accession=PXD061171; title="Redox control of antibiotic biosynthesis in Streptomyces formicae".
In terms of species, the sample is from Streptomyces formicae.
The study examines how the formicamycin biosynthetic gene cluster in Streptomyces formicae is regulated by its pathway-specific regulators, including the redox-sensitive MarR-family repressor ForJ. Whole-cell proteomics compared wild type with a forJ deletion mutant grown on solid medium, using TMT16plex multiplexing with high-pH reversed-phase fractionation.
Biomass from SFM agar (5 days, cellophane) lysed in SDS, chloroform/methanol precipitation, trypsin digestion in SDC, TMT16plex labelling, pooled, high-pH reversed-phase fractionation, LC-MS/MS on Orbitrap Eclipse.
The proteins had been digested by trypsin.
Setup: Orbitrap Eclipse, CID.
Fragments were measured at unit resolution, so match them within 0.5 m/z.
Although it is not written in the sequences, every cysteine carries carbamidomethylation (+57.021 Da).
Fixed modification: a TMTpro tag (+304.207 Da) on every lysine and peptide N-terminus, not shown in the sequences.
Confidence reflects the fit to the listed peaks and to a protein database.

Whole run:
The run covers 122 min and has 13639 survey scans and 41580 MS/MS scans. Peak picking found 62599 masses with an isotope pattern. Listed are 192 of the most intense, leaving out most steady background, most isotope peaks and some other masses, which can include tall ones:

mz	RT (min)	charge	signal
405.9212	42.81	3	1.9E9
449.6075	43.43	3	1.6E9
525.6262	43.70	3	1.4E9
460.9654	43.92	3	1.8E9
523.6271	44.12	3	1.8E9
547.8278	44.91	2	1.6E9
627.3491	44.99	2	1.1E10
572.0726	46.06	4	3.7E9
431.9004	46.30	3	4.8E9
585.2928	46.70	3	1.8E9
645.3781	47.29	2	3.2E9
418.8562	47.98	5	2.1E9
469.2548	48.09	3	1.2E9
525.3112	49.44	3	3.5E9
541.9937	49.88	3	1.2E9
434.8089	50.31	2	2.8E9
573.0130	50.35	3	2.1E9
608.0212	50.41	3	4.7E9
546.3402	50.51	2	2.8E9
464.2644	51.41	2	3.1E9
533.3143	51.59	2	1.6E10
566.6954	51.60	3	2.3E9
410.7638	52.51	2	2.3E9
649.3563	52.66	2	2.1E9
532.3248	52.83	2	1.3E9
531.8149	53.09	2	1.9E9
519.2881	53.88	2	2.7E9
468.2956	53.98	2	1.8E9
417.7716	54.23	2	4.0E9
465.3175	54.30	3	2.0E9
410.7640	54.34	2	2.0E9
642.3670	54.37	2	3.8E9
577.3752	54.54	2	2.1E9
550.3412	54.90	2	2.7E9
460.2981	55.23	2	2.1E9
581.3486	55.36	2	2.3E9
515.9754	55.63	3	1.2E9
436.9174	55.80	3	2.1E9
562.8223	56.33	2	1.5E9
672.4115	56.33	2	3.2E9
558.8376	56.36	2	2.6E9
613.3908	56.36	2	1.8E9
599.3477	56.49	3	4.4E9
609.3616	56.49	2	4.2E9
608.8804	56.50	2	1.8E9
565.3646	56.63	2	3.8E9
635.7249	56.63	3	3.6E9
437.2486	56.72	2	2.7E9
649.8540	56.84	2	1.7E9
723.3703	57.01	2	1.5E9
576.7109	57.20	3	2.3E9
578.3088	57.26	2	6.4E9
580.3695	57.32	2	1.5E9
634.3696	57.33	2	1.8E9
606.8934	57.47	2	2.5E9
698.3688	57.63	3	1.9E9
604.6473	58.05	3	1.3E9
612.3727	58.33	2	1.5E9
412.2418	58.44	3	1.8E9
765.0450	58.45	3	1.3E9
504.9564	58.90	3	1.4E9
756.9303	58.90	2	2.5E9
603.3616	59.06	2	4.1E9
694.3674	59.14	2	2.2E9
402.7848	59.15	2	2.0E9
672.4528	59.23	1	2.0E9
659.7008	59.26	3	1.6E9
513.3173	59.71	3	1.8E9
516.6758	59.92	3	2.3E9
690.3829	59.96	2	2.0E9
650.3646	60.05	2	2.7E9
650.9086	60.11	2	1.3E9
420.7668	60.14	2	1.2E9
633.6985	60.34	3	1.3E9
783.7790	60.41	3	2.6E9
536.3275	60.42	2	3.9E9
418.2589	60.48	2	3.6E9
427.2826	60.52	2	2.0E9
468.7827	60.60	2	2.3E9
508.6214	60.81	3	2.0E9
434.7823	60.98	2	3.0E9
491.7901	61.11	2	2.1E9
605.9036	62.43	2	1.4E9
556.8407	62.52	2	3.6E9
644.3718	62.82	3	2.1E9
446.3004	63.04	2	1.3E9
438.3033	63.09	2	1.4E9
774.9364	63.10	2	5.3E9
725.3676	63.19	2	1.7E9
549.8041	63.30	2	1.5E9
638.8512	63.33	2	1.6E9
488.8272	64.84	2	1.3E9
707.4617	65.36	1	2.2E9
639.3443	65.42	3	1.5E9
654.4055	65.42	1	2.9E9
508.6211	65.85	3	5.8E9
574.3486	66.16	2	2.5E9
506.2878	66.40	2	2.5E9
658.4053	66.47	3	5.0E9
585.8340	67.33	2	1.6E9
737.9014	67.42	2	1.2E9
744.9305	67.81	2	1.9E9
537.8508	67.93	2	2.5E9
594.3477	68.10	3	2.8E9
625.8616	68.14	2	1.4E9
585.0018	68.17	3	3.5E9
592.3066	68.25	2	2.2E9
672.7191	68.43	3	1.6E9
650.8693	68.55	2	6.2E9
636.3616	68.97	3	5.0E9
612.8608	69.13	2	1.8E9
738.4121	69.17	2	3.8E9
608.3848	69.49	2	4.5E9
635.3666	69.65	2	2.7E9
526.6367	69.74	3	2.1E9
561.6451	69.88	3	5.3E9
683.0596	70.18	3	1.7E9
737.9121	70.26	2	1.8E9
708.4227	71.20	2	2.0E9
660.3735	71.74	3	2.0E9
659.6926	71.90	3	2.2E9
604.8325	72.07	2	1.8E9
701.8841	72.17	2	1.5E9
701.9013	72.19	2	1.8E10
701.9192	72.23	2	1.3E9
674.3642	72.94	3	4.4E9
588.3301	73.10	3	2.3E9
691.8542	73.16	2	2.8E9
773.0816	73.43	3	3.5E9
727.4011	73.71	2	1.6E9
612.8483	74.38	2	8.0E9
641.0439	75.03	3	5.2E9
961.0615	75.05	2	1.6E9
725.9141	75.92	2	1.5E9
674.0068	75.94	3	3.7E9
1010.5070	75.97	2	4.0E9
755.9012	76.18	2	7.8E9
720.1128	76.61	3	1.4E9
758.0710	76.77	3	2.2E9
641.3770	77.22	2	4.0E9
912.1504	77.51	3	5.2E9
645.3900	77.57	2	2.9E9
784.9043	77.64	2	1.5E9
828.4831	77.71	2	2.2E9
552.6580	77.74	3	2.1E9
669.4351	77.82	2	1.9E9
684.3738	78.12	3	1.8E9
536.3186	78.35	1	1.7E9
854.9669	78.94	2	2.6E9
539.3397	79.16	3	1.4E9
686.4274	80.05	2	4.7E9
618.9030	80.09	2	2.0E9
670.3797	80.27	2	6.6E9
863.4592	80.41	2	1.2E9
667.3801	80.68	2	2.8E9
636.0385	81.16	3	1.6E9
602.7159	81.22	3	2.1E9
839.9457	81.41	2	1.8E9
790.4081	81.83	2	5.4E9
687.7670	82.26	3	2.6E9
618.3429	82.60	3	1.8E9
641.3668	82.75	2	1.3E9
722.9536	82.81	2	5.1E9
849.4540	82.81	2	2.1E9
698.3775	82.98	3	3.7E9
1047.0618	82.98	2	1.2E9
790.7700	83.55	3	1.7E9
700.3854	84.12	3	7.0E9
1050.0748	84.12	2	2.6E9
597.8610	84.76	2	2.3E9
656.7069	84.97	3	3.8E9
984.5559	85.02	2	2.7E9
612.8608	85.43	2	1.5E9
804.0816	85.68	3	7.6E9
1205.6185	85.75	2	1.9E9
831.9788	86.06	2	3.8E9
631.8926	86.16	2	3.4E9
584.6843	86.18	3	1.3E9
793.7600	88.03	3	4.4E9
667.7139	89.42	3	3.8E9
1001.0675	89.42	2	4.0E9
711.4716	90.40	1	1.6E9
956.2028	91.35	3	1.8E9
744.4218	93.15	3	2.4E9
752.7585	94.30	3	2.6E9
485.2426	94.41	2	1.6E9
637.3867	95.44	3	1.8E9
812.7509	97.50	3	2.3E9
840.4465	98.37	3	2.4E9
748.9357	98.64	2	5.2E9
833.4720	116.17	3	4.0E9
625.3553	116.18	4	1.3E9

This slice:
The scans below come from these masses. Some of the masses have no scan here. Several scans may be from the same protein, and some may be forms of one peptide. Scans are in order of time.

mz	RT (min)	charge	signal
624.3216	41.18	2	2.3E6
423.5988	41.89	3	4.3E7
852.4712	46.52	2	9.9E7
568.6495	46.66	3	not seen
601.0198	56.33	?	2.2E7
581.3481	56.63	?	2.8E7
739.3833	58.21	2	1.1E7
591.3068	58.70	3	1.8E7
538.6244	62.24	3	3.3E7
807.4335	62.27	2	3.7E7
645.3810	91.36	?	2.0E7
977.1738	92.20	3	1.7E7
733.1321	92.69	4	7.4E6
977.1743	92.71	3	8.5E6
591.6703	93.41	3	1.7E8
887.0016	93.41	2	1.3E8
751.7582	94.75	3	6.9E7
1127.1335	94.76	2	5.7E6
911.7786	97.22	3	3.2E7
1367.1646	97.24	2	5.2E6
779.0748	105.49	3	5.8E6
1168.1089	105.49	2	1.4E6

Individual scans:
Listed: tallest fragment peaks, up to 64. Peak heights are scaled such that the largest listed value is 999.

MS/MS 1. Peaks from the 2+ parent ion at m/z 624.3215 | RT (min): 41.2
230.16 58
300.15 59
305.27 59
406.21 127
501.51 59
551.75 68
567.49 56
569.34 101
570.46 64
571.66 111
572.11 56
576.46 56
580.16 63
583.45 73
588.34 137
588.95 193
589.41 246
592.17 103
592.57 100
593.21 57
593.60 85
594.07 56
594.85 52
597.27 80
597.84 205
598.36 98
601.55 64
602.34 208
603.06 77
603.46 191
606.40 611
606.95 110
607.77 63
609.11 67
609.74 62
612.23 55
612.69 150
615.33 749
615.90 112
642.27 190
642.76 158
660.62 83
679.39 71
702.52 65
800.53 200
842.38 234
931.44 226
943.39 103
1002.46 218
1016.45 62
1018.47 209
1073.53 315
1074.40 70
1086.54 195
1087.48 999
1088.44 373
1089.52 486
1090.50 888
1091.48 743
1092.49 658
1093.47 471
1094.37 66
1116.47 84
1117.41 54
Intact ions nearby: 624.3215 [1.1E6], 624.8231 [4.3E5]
Fragment ions:
- y6, 592.17
- y7 +S, 679.39
- y8 +Y, 842.38
- b1 +T, 406.21
- b2 +Y, 569.34
- b5 +SSG, 800.53
- b6 +M, 931.44
- b7 +A, 1002.46
- b8 +A, 1073.53
- y3-NH3, 300.15
- precursor-H2O 2+, 615.33
- b8 M+1, 1074.40
Sequence: TYSSGMAAR, probability 99%
Protein: Teichoic acid export ATP-binding protein TagH (KY5_7132, A0A291QK03)

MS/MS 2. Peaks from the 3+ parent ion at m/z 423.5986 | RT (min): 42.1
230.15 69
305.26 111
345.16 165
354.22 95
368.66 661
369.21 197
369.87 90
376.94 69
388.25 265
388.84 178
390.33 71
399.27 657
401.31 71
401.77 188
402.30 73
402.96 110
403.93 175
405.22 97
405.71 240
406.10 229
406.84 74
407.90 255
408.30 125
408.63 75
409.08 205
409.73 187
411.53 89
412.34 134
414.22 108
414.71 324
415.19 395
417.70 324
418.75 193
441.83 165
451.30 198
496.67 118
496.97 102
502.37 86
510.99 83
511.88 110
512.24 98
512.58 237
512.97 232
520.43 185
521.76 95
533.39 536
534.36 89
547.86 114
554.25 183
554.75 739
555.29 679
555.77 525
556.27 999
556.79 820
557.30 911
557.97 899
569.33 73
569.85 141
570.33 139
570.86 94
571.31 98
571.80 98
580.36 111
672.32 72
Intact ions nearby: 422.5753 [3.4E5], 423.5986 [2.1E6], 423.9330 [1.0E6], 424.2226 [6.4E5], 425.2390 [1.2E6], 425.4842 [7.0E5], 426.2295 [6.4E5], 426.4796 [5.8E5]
Fragment ions: none made
Sequence: no reliable match

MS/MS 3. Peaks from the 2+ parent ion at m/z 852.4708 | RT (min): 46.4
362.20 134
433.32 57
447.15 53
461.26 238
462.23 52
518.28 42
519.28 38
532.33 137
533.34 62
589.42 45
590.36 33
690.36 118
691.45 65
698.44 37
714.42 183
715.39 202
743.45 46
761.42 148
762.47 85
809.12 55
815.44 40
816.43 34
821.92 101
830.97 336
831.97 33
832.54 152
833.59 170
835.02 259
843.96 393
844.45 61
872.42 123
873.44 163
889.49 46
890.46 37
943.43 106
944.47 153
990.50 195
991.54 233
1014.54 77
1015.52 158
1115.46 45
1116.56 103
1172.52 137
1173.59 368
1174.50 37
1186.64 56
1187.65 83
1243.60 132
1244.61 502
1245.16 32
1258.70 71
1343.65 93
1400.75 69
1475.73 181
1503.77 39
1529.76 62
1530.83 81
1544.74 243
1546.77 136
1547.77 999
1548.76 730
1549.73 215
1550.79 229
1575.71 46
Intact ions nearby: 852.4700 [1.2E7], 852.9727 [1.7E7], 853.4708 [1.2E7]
Fragment ions:
- y5, 447.15
- y6 +A, 518.28
- y8 +PV, 714.42
- y9 +T, 815.44
- y10 +G, 872.42
- y11 +A, 943.43
- y12 +A, 1014.54
- y13 +T, 1115.46
- y14 +G, 1172.52
- y15 +A, 1243.60
- b1 +G, 362.20
- b2 +V, 461.26
- b3 +A, 532.33
- b4 +G, 589.42
- b5 +T, 690.36
- b6 +A, 761.42
- b7 +A, 832.54
- b8 +G, 889.49
- b9 +T, 990.50
- b11 +PV, 1186.64
- b16, 1529.76
- b6-H2O, 743.45
- a2, 433.32
- b2 M+1, 462.23
- b3 M+1, 533.34
- b5 M+1, 691.45
- b6 M+1, 762.47
Sequence: GVAGTAAGTPVAGTGGR, probability 99%
Protein: PRC-barrel domain-containing protein (KY5_6535, A0A291QJC0)

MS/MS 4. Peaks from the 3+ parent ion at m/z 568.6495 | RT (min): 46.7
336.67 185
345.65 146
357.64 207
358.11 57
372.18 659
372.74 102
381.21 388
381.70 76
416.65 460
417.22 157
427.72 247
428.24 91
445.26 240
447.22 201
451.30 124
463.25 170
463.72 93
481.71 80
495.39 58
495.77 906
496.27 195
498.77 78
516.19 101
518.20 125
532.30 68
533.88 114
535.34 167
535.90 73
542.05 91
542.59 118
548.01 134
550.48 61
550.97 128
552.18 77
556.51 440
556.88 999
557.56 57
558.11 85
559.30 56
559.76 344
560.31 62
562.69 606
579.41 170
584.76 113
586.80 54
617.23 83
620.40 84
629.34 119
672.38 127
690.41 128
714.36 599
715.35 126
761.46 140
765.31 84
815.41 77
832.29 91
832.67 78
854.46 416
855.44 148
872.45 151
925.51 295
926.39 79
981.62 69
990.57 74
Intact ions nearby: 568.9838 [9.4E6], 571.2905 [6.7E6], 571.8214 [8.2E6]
The same neutral mass as scan 3, at another charge and at about the same time. The peaks in common include that scan's b6, b7, b9, y5, y6, y8, y9 and y10.
Fragment ions:
- y5, 447.22
- y6 +A, 518.20
- y7 +V, 617.23
- y8 +P, 714.36
- y8 2+, 357.64
- y9 +T, 815.41
- y10 +G, 872.45
- y14 2+, 586.80
- b3 +GVA, 532.30
- b5 +GT, 690.41
- b6 +A, 761.46
- b7 +A, 832.29
- b8 2+ +G, 445.26
- b9 +T, 990.57
- b9 2+, 495.77
- b12 2+ +PVA, 629.34
- b16 2+, 765.31
- y12-H2O 2+, 498.77
- precursor-H2O 3+, 562.69
- y8 M+1, 715.35
Sequence: GVAGTAAGTPVAGTGGR, probability 99%
Protein: PRC-barrel domain-containing protein (KY5_6535, A0A291QJC0)

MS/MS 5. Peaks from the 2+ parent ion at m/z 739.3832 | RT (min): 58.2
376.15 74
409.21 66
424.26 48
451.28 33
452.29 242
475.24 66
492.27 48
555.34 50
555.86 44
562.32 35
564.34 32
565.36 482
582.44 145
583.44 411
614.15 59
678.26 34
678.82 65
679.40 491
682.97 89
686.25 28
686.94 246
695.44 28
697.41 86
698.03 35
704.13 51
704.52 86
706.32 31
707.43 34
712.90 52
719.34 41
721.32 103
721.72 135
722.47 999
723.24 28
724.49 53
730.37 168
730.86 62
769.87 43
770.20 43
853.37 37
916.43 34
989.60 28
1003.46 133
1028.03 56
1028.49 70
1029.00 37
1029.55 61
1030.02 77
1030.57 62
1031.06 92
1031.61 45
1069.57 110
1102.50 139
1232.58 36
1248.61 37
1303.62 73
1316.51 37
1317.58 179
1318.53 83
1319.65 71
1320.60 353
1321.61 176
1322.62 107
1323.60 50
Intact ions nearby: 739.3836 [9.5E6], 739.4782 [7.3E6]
Fragment ions:
- y3 +YAR, 409.21
- y8, 916.43
- y9 +S, 1003.46
- y10 +V, 1102.50
- b1 +A, 376.15
- b2 +V, 475.24
- b3 +S, 562.32
- b5 +GS, 706.32
- b6 +F, 853.37
- b8 +SE, 1069.57
- b9 +Y, 1232.58
- b10 +A, 1303.62
- precursor-H2O 2+, 730.37
Sequence: AVSGSFSEYAR, probability 90%
Protein: D-serine/D-alanine/glycine transporter (KY5_3054c, A0A291Q8W8)

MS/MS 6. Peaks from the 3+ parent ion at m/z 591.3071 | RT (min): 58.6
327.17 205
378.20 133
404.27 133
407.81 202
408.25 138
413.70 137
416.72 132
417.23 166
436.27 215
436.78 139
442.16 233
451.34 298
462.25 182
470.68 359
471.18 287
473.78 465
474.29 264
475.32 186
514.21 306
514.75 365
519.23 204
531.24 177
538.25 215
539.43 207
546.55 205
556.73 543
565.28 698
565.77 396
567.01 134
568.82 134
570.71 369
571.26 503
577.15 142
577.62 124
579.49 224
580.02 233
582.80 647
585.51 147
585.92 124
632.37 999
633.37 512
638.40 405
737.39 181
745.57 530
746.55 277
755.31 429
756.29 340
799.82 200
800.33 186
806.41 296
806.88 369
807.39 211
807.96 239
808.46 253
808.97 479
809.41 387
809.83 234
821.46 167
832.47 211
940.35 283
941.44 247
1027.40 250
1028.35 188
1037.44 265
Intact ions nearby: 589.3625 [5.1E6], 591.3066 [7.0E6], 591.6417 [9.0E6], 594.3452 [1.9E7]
Fragment ions:
- y4, 538.25
- y6 +CG, 755.31
- y7 2+ +A, 413.70
- y8 2+ +G, 442.16
- y9 +G, 940.35
- y9 2+, 470.68
- y10 +S, 1027.40
- y10 2+, 514.21
- y11 2+ +I, 571.26
- b1 +V, 404.27
- b3 +LD, 632.37
- b4 +I, 745.57
- b5 +S, 832.47
- b7 2+ +GG, 473.78
- precursor-H2O 3+, 585.51
- b3 M+1, 633.37
- b4 M+1, 746.55
- y10 M+1, 1028.35
Sequence: VLDISGGACGPHER, probability 99%
Protein: Peptidase M20 domain-containing protein 2 (KY5_3422c, A0A291Q9G8)

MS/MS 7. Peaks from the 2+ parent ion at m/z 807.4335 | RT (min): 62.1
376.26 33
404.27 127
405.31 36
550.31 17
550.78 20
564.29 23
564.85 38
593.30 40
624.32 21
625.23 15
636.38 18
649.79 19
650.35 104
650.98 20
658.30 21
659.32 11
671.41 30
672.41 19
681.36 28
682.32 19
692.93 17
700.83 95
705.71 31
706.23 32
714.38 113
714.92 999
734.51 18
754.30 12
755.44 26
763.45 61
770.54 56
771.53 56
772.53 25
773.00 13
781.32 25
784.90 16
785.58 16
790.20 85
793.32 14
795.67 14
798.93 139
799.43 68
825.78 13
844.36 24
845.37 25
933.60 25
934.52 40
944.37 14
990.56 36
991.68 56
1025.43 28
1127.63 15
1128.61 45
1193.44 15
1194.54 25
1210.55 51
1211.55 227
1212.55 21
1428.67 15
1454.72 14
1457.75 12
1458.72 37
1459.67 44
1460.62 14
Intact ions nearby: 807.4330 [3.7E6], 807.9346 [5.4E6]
Fragment ions:
- y6, 624.32
- y7 +G, 681.36
- y8 +Y, 844.36
- y12, 1210.55
- b1 +V, 404.27
- b4 +PAV, 671.41
- b5 +V, 770.54
- b6 +Y, 933.60
- b7 +G, 990.56
- b10 2+ +HGN, 650.35
- b11 2+ +E, 714.38
- y10-NH3, 1025.43
- a1, 376.26
- b1 M+1, 405.31
Sequence: VPAVVYGHGNEPA, probability 99%
Protein: Large ribosomal subunit protein bL25 (rplY, A0A291QA71)

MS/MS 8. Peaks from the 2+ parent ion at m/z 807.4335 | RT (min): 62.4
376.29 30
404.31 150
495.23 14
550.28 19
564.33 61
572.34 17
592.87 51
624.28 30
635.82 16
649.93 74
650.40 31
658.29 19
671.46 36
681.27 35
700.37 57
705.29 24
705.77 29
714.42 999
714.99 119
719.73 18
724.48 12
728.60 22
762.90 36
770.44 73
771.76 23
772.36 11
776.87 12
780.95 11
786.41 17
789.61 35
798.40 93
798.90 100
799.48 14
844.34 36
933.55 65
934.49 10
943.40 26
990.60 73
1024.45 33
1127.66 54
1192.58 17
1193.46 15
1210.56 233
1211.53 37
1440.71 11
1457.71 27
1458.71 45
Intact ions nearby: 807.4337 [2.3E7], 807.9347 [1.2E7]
Same precursor as scan 7 and at about the same time. Recurring here: scan 7's b6, b7, b10 2+, b11 2+, y6, y7, y8 and y12.
Fragment ions:
- y6, 624.28
- y7 +G, 681.27
- y8 +Y, 844.34
- y9 +V, 943.40
- y12 +PAV, 1210.56
- b1 +V, 404.31
- b3 +PA, 572.34
- b4 +V, 671.46
- b5 +V, 770.44
- b6 +Y, 933.55
- b7 +G, 990.60
- b8 +H, 1127.66
- b8 2+, 564.33
- b9 2+ +G, 592.87
- b10 2+ +N, 649.93
- b11 2+ +E, 714.42
- b12 2+ +P, 762.90
- y10-H2O, 1024.45
- y12-H2O, 1192.58
- a1, 376.29
- precursor-H2O 2+, 798.40
- b6 M+1, 934.49
- y12 M+1, 1211.53
Sequence: VPAVVYGHGNEPA, probability 99%
Protein: Large ribosomal subunit protein bL25 (rplY, A0A291QA71)

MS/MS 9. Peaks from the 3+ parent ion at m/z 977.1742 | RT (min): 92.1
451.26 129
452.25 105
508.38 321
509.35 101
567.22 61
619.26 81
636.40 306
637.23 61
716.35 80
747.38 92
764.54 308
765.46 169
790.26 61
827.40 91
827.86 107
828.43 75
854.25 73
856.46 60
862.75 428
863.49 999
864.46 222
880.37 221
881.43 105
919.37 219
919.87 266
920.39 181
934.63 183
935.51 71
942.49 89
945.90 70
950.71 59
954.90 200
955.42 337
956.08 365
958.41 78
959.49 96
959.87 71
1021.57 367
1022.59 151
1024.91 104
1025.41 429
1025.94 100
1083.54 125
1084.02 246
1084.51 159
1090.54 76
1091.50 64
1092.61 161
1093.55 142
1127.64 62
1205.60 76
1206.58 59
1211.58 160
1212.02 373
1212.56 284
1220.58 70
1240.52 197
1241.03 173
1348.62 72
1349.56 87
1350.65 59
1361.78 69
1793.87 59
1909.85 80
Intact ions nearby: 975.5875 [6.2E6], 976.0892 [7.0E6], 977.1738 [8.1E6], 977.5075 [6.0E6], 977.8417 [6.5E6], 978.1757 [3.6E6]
Fragment ions:
- y1 +K, 451.26
- y2 +G, 508.38
- y3 +Q, 636.40
- y4 +Q, 764.54
- y5 +V, 863.49
- y6 +A, 934.63
- y7 +S, 1021.57
- y8 +A, 1092.61
- y9 +L, 1205.60
- y17 2+, 1025.41
- b2 +FD, 567.22
- b5 +PDT, 880.37
- b7 +PL, 1090.54
- b9 +EE, 1348.62
- b12 2+ +TM[Oxidation]G, 827.86
- b13 2+ +A, 862.75
- b14 2+ +L, 919.37
- b15 2+ +A, 955.42
- b18 2+ +SAV, 1084.02
- b20 2+ +QQ, 1212.02
- b21 2+ +G, 1240.52
- y3-NH3, 619.26
- y4-NH3, 747.38
- b6-H2O, 959.49
- b15-H2O 2+, 945.90
- y2 M+1, 509.35
- y3 M+1, 637.23
- y4 M+1, 765.46
- y5 M+1, 864.46
- b5 M+1, 881.43
- y6 M+1, 935.51
- y7 M+1, 1022.59
- b7 M+1, 1091.50
- y9 M+1, 1206.58
Sequence: FDPDTPLEETM[Oxidation]GALASAVQQGK, probability 99%
Protein: Putative ion channel subunit (KY5_5152c, A0A291QED4)

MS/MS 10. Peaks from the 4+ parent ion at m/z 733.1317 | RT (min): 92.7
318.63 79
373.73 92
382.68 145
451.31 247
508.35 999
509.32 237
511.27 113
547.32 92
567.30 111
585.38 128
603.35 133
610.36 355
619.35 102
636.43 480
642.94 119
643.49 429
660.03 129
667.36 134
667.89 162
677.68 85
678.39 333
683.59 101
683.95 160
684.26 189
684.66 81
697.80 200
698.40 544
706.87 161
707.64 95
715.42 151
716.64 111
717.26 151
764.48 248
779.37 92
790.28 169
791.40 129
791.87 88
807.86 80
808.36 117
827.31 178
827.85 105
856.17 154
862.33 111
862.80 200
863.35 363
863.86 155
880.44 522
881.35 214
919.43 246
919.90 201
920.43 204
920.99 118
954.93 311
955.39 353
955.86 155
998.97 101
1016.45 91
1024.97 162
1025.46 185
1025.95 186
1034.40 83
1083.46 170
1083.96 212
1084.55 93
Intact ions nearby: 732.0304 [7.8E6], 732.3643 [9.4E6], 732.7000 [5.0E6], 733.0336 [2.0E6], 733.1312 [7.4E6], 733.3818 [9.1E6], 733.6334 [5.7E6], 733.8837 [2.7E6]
The same neutral mass as scan 9, in a different charge state. The peaks in common include that scan's b2, b5, b14 2+, b15 2+, y1, y2, y3 and y4.
Fragment ions:
- y1 +K, 451.31
- y2 +G, 508.35
- y3 +Q, 636.43
- y3 2+, 318.63
- y4 +Q, 764.48
- y7 2+ +SAV, 511.27
- y9 2+ +LA, 603.35
- y11 2+ +GA, 667.89
- y14 2+ +ETM[Oxidation], 856.17
- b2 +FD, 567.30
- b4 +PD, 779.37
- b5 +T, 880.44
- b8 2+ +PLE, 610.36
- b12 2+, 827.31
- b14 2+ +AL, 919.43
- b15 2+ +A, 955.39
- b16 2+ +S, 998.97
- b18 2+ +AV, 1083.46
- y3-NH3, 619.35
- b13 2+ or y5, 863.35
- y2 M+1, 509.32
- b5 M+1, 881.35
Sequence: FDPDTPLEETM[Oxidation]GALASAVQQGK, probability 99%
Protein: Putative ion channel subunit (KY5_5152c, A0A291QED4)

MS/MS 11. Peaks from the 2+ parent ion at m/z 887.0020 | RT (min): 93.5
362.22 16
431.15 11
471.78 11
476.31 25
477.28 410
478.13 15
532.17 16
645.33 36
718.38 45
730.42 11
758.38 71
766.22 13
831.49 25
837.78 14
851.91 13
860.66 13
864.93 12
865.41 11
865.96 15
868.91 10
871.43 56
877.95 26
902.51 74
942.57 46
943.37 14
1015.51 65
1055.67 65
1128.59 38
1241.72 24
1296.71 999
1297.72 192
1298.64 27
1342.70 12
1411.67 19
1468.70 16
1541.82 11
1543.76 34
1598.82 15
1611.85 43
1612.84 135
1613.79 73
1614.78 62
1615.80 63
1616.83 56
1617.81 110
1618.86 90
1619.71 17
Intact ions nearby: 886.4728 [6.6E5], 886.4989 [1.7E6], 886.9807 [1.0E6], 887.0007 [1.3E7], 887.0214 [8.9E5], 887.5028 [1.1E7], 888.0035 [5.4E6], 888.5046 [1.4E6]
Fragment ions:
- y6, 718.38
- y7 +L, 831.49
- y8 +A, 902.51
- y9 +I, 1015.51
- y10 +L, 1128.59
- y12 +PA, 1296.71
- b1 +G, 362.22
- b2 +D, 477.28
- b4 +PA, 645.33
- b5 +L, 758.38
- b6 +I, 871.43
- b7 +A, 942.57
- b8 +L, 1055.67
- b9 +W, 1241.72
- precursor-H2O 2+, 877.95
- b2 M+1, 478.13
- y12 M+1, 1297.72
Sequence: GDPALIALWTANAR, probability 99%
Protein: Peptidase M20 domain-containing protein 2 (KY5_3422c, A0A291Q9G8)

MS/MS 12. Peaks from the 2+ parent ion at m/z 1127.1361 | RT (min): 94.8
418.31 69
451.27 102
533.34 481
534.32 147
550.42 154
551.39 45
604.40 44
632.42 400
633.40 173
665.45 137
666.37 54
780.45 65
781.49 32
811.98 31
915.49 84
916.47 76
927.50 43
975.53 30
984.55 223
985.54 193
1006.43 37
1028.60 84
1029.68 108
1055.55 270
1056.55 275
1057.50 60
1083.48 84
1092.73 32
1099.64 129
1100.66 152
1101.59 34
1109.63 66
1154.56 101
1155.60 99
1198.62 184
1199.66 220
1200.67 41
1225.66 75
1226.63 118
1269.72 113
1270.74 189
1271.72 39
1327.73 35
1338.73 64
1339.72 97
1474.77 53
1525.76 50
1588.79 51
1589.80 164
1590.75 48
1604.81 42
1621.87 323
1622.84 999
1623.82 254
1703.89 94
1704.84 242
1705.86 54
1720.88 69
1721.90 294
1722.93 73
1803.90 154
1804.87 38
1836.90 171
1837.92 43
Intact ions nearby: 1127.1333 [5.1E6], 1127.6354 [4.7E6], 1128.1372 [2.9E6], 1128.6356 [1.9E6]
Fragment ions:
- y1 +K, 451.27
- y2 +V, 550.42
- y3 +D, 665.45
- y4 +D, 780.45
- y5 +F, 927.50
- y6 +G, 984.55
- y7 +A, 1055.55
- y8 +V, 1154.56
- y9 +A, 1225.66
- y10 +L, 1338.73
- y13 +PGE, 1621.87
- y14 +V, 1720.88
- b1 +I, 418.31
- b2 +D, 533.34
- b3 +V, 632.42
- b6 +PGE, 915.49
- b7 +L, 1028.60
- b8 +A, 1099.64
- b9 +V, 1198.62
- b10 +A, 1269.72
- b13 +GFD, 1588.79
- b14 +D, 1703.89
- y13-NH3, 1604.81
- a3, 604.40
- b2 M+1, 534.32
- y2 M+1, 551.39
- b3 M+1, 633.40
- y3 M+1, 666.37
- y4 M+1, 781.49
Sequence: IDVPGELAVAGFDDVK, probability 99%
Protein: LacI family DNA-binding transcriptional regulator (J4032_34870, A0ABY3WV41)

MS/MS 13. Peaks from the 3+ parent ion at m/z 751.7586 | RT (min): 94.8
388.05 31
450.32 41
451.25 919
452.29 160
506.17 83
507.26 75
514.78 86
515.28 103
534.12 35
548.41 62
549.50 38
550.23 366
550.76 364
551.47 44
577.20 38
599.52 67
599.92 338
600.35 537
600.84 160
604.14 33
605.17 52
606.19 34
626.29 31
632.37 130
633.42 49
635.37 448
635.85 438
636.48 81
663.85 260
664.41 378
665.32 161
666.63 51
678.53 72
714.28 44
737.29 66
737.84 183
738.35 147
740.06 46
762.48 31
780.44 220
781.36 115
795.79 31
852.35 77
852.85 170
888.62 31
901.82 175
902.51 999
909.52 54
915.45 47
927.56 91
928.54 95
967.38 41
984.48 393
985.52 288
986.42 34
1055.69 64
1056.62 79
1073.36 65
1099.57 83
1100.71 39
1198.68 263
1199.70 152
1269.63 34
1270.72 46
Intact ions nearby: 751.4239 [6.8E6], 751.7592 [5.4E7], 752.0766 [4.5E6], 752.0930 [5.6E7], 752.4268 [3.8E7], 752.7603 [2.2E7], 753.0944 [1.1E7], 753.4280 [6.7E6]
The same neutral mass as scan 12, at another charge and at about the same time. The peaks in common include that scan's b6, b8, b9, b10, y1, y4, y5 and y6.
Fragment ions:
- y1 +K, 451.25
- y4 +DDV, 780.44
- y5 +F, 927.56
- y6 +G, 984.48
- b3 +IDV, 632.37
- b6 +PGE, 915.45
- b7 2+ +L, 514.78
- b8 +A, 1099.57
- b8 2+, 550.76
- b9 +V, 1198.68
- b9 2+, 600.35
- b10 +A, 1269.63
- b10 2+, 635.37
- b11 2+ +G, 663.85
- b12 2+ +F, 737.84
- b15 2+ +DDV, 901.82
- y4-H2O, 762.48
- b2-H2O, 515.28
- b10-H2O 2+, 626.29
- y1 M+1, 452.29
- b3 M+1, 633.42
- y4 M+1, 781.36
- y6 M+1, 985.52
- b8 M+1, 1100.71
- b9 M+1, 1199.70
Sequence: IDVPGELAVAGFDDVK, probability 99%
Protein: LacI family DNA-binding transcriptional regulator (J4032_34870, A0ABY3WV41)

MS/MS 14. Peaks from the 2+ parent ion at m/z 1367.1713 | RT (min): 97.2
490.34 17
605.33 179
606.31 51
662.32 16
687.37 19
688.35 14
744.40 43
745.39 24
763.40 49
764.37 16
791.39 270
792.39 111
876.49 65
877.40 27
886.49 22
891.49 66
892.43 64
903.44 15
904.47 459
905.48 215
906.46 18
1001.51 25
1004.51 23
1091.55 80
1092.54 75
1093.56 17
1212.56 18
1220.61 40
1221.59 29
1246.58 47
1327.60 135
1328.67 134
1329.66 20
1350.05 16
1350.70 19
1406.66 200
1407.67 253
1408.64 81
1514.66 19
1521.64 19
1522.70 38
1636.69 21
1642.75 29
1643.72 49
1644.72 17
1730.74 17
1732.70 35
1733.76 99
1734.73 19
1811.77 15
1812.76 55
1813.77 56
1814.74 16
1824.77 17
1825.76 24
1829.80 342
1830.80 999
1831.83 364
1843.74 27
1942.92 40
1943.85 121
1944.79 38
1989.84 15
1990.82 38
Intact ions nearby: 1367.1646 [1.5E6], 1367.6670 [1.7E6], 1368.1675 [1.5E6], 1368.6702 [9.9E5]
Fragment ions:
- y6, 687.37
- y7 +G, 744.40
- y8 +F, 891.49
- y9 +I, 1004.51
- y10 +S, 1091.55
- y11 +E, 1220.61
- y12 +W, 1406.66
- y15 +PND, 1732.70
- y16 +P, 1829.80
- y17 +L, 1942.92
- b3 +GQD, 605.33
- b4 +G, 662.32
- b5 +E, 791.39
- b6 +L, 904.47
- b7 +P, 1001.51
- b9 +PN, 1212.56
- b10 +D, 1327.60
- b12 +WE, 1642.75
- y16-NH3, 1812.76
- b6-H2O, 886.49
- b14-NH3, 1825.76
- a5, 763.40
- a6, 876.49
- b3 M+1, 606.31
- y7 M+1, 745.39
- b5 M+1, 792.39
- b6 M+1, 905.48
- y11 M+1, 1221.59
- b10 M+1, 1328.67
- y16-NH3 M+1, 1813.77
Sequence: GQDGELPPNDWESIFGGPAWTR, probability 90%
Protein: Alpha-glucosidase (KY5_2226, A0A291Q728)

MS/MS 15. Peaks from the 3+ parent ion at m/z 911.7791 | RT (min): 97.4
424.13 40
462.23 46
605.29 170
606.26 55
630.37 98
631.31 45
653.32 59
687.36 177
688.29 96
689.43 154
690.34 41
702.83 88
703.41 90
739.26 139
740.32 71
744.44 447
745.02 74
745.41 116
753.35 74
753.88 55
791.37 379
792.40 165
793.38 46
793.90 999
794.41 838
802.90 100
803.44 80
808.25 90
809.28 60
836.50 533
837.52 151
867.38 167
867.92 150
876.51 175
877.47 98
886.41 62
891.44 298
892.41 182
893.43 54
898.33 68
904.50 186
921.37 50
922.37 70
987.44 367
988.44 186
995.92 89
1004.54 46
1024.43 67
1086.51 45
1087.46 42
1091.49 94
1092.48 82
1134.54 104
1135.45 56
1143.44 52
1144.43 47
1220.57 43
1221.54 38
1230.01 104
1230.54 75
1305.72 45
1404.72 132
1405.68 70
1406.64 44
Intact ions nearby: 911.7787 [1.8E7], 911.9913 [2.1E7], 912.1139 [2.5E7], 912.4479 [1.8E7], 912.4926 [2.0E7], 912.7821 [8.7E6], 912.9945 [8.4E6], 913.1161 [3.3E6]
Same neutral mass as scan 14, in a different charge state and at about the same time. Recurring here: scan 14's b5, b6, y6, y7, y8, y9, y10 and y11.
Fragment ions:
- y3 +WTR, 462.23
- y5 +PA, 630.37
- y6 +G, 687.36
- y7 +G, 744.44
- y8 +F, 891.44
- y9 +I, 1004.54
- y10 +S, 1091.49
- y11 +E, 1220.57
- y15 2+, 867.38
- b3 +GQD, 605.29
- b5 +GE, 791.37
- b6 +L, 904.50
- b15 2+, 995.92
- b20 2+, 1230.01
- b6-H2O, 886.41
- a6, 876.51
- b3 M+1, 606.26
- y5 M+1, 631.31
- y6 M+1, 688.29
- b5 M+1, 792.40
- y8 M+1, 892.41
- y10 M+1, 1092.48
- y11 M+1, 1221.54
Sequence: GQDGELPPNDWESIFGGPAWTR, probability 99%
Protein: Alpha-glucosidase (KY5_2226, A0A291Q728)

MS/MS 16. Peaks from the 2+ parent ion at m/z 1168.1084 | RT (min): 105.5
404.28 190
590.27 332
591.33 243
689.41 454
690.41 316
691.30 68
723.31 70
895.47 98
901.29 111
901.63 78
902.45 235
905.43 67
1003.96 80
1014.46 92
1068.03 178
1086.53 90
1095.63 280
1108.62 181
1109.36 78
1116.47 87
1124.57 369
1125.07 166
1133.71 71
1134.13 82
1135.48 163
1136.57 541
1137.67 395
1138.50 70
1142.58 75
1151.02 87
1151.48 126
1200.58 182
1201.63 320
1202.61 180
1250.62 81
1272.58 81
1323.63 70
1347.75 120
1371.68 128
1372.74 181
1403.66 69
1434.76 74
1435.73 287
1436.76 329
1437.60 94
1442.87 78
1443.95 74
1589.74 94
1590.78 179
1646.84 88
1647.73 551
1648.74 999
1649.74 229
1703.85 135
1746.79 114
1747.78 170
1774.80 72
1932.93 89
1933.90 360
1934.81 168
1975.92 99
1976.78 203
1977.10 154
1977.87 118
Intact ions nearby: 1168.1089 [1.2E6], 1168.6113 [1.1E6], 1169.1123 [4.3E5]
Fragment ions:
- y11, 1135.48
- y12 +D, 1250.62
- y14 +IA, 1434.76
- y16 +PD, 1646.84
- b1 +V, 404.28
- b3 +GE, 590.27
- b4 +V, 689.41
- b6 +PD, 901.29
- b7 +I, 1014.46
- b9 +AD, 1200.58
Sequence: VGEVPDIADAVAFLASDDAR, probability 90%
Protein: 3-oxoacyl-[acyl-carrier protein] reductase (KY5_7357c, A0A291QLQ4)

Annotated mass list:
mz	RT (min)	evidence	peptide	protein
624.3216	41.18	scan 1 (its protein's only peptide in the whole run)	TYSSGMAAR	Teichoic acid export ATP-binding protein TagH (A0A291QK03) (rests on one peptide)
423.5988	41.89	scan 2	unlabelled	-
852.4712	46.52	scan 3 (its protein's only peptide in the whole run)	GVAGTAAGTPVAGTGGR	PRC-barrel domain-containing protein (A0A291QJC0) (rests on one peptide)
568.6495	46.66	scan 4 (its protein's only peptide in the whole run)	GVAGTAAGTPVAGTGGR	PRC-barrel domain-containing protein (A0A291QJC0) (rests on one peptide)
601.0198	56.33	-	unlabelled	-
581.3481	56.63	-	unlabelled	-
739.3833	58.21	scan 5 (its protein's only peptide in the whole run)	AVSGSFSEYAR	D-serine/D-alanine/glycine transporter (A0A291Q8W8) (rests on one peptide)
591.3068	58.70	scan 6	VLDISGGACGPHER	Peptidase M20 domain-containing protein 2 (A0A291Q9G8)
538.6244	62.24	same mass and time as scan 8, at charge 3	VPAVVYGHGNEPA	rplY
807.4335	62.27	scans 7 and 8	VPAVVYGHGNEPA	rplY
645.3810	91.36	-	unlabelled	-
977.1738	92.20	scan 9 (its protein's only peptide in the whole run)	FDPDTPLEETM[Oxidation]GALASAVQQGK	Putative ion channel subunit (A0A291QED4) (rests on one peptide)
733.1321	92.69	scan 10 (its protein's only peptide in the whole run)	FDPDTPLEETM[Oxidation]GALASAVQQGK	Putative ion channel subunit (A0A291QED4) (rests on one peptide)
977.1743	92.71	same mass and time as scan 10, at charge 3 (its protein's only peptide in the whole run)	FDPDTPLEETM[Oxidation]GALASAVQQGK	Putative ion channel subunit (A0A291QED4) (rests on one peptide)
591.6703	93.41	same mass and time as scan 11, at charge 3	GDPALIALWTANAR	Peptidase M20 domain-containing protein 2 (A0A291Q9G8)
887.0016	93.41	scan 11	GDPALIALWTANAR	Peptidase M20 domain-containing protein 2 (A0A291Q9G8)
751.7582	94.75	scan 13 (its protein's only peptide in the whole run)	IDVPGELAVAGFDDVK	LacI family DNA-binding transcriptional regulator (A0ABY3WV41) (rests on one peptide)
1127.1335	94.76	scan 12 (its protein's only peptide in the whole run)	IDVPGELAVAGFDDVK	LacI family DNA-binding transcriptional regulator (A0ABY3WV41) (rests on one peptide)
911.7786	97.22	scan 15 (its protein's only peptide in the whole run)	GQDGELPPNDWESIFGGPAWTR	Alpha-glucosidase (A0A291Q728) (rests on one peptide)
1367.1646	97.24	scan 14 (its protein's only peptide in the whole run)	GQDGELPPNDWESIFGGPAWTR	Alpha-glucosidase (A0A291Q728) (rests on one peptide)
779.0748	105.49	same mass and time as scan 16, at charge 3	VGEVPDIADAVAFLASDDAR	3-oxoacyl-[acyl-carrier protein] reductase (A0A291QLQ4)
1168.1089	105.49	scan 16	VGEVPDIADAVAFLASDDAR	3-oxoacyl-[acyl-carrier protein] reductase (A0A291QLQ4)

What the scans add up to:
- Scans 6 and 11: 2 peptides of Peptidase M20 domain-containing protein 2 (KY5_3422c, A0A291Q9G8). These scans cover residues 288-301 and 332-345 of its 386 residues.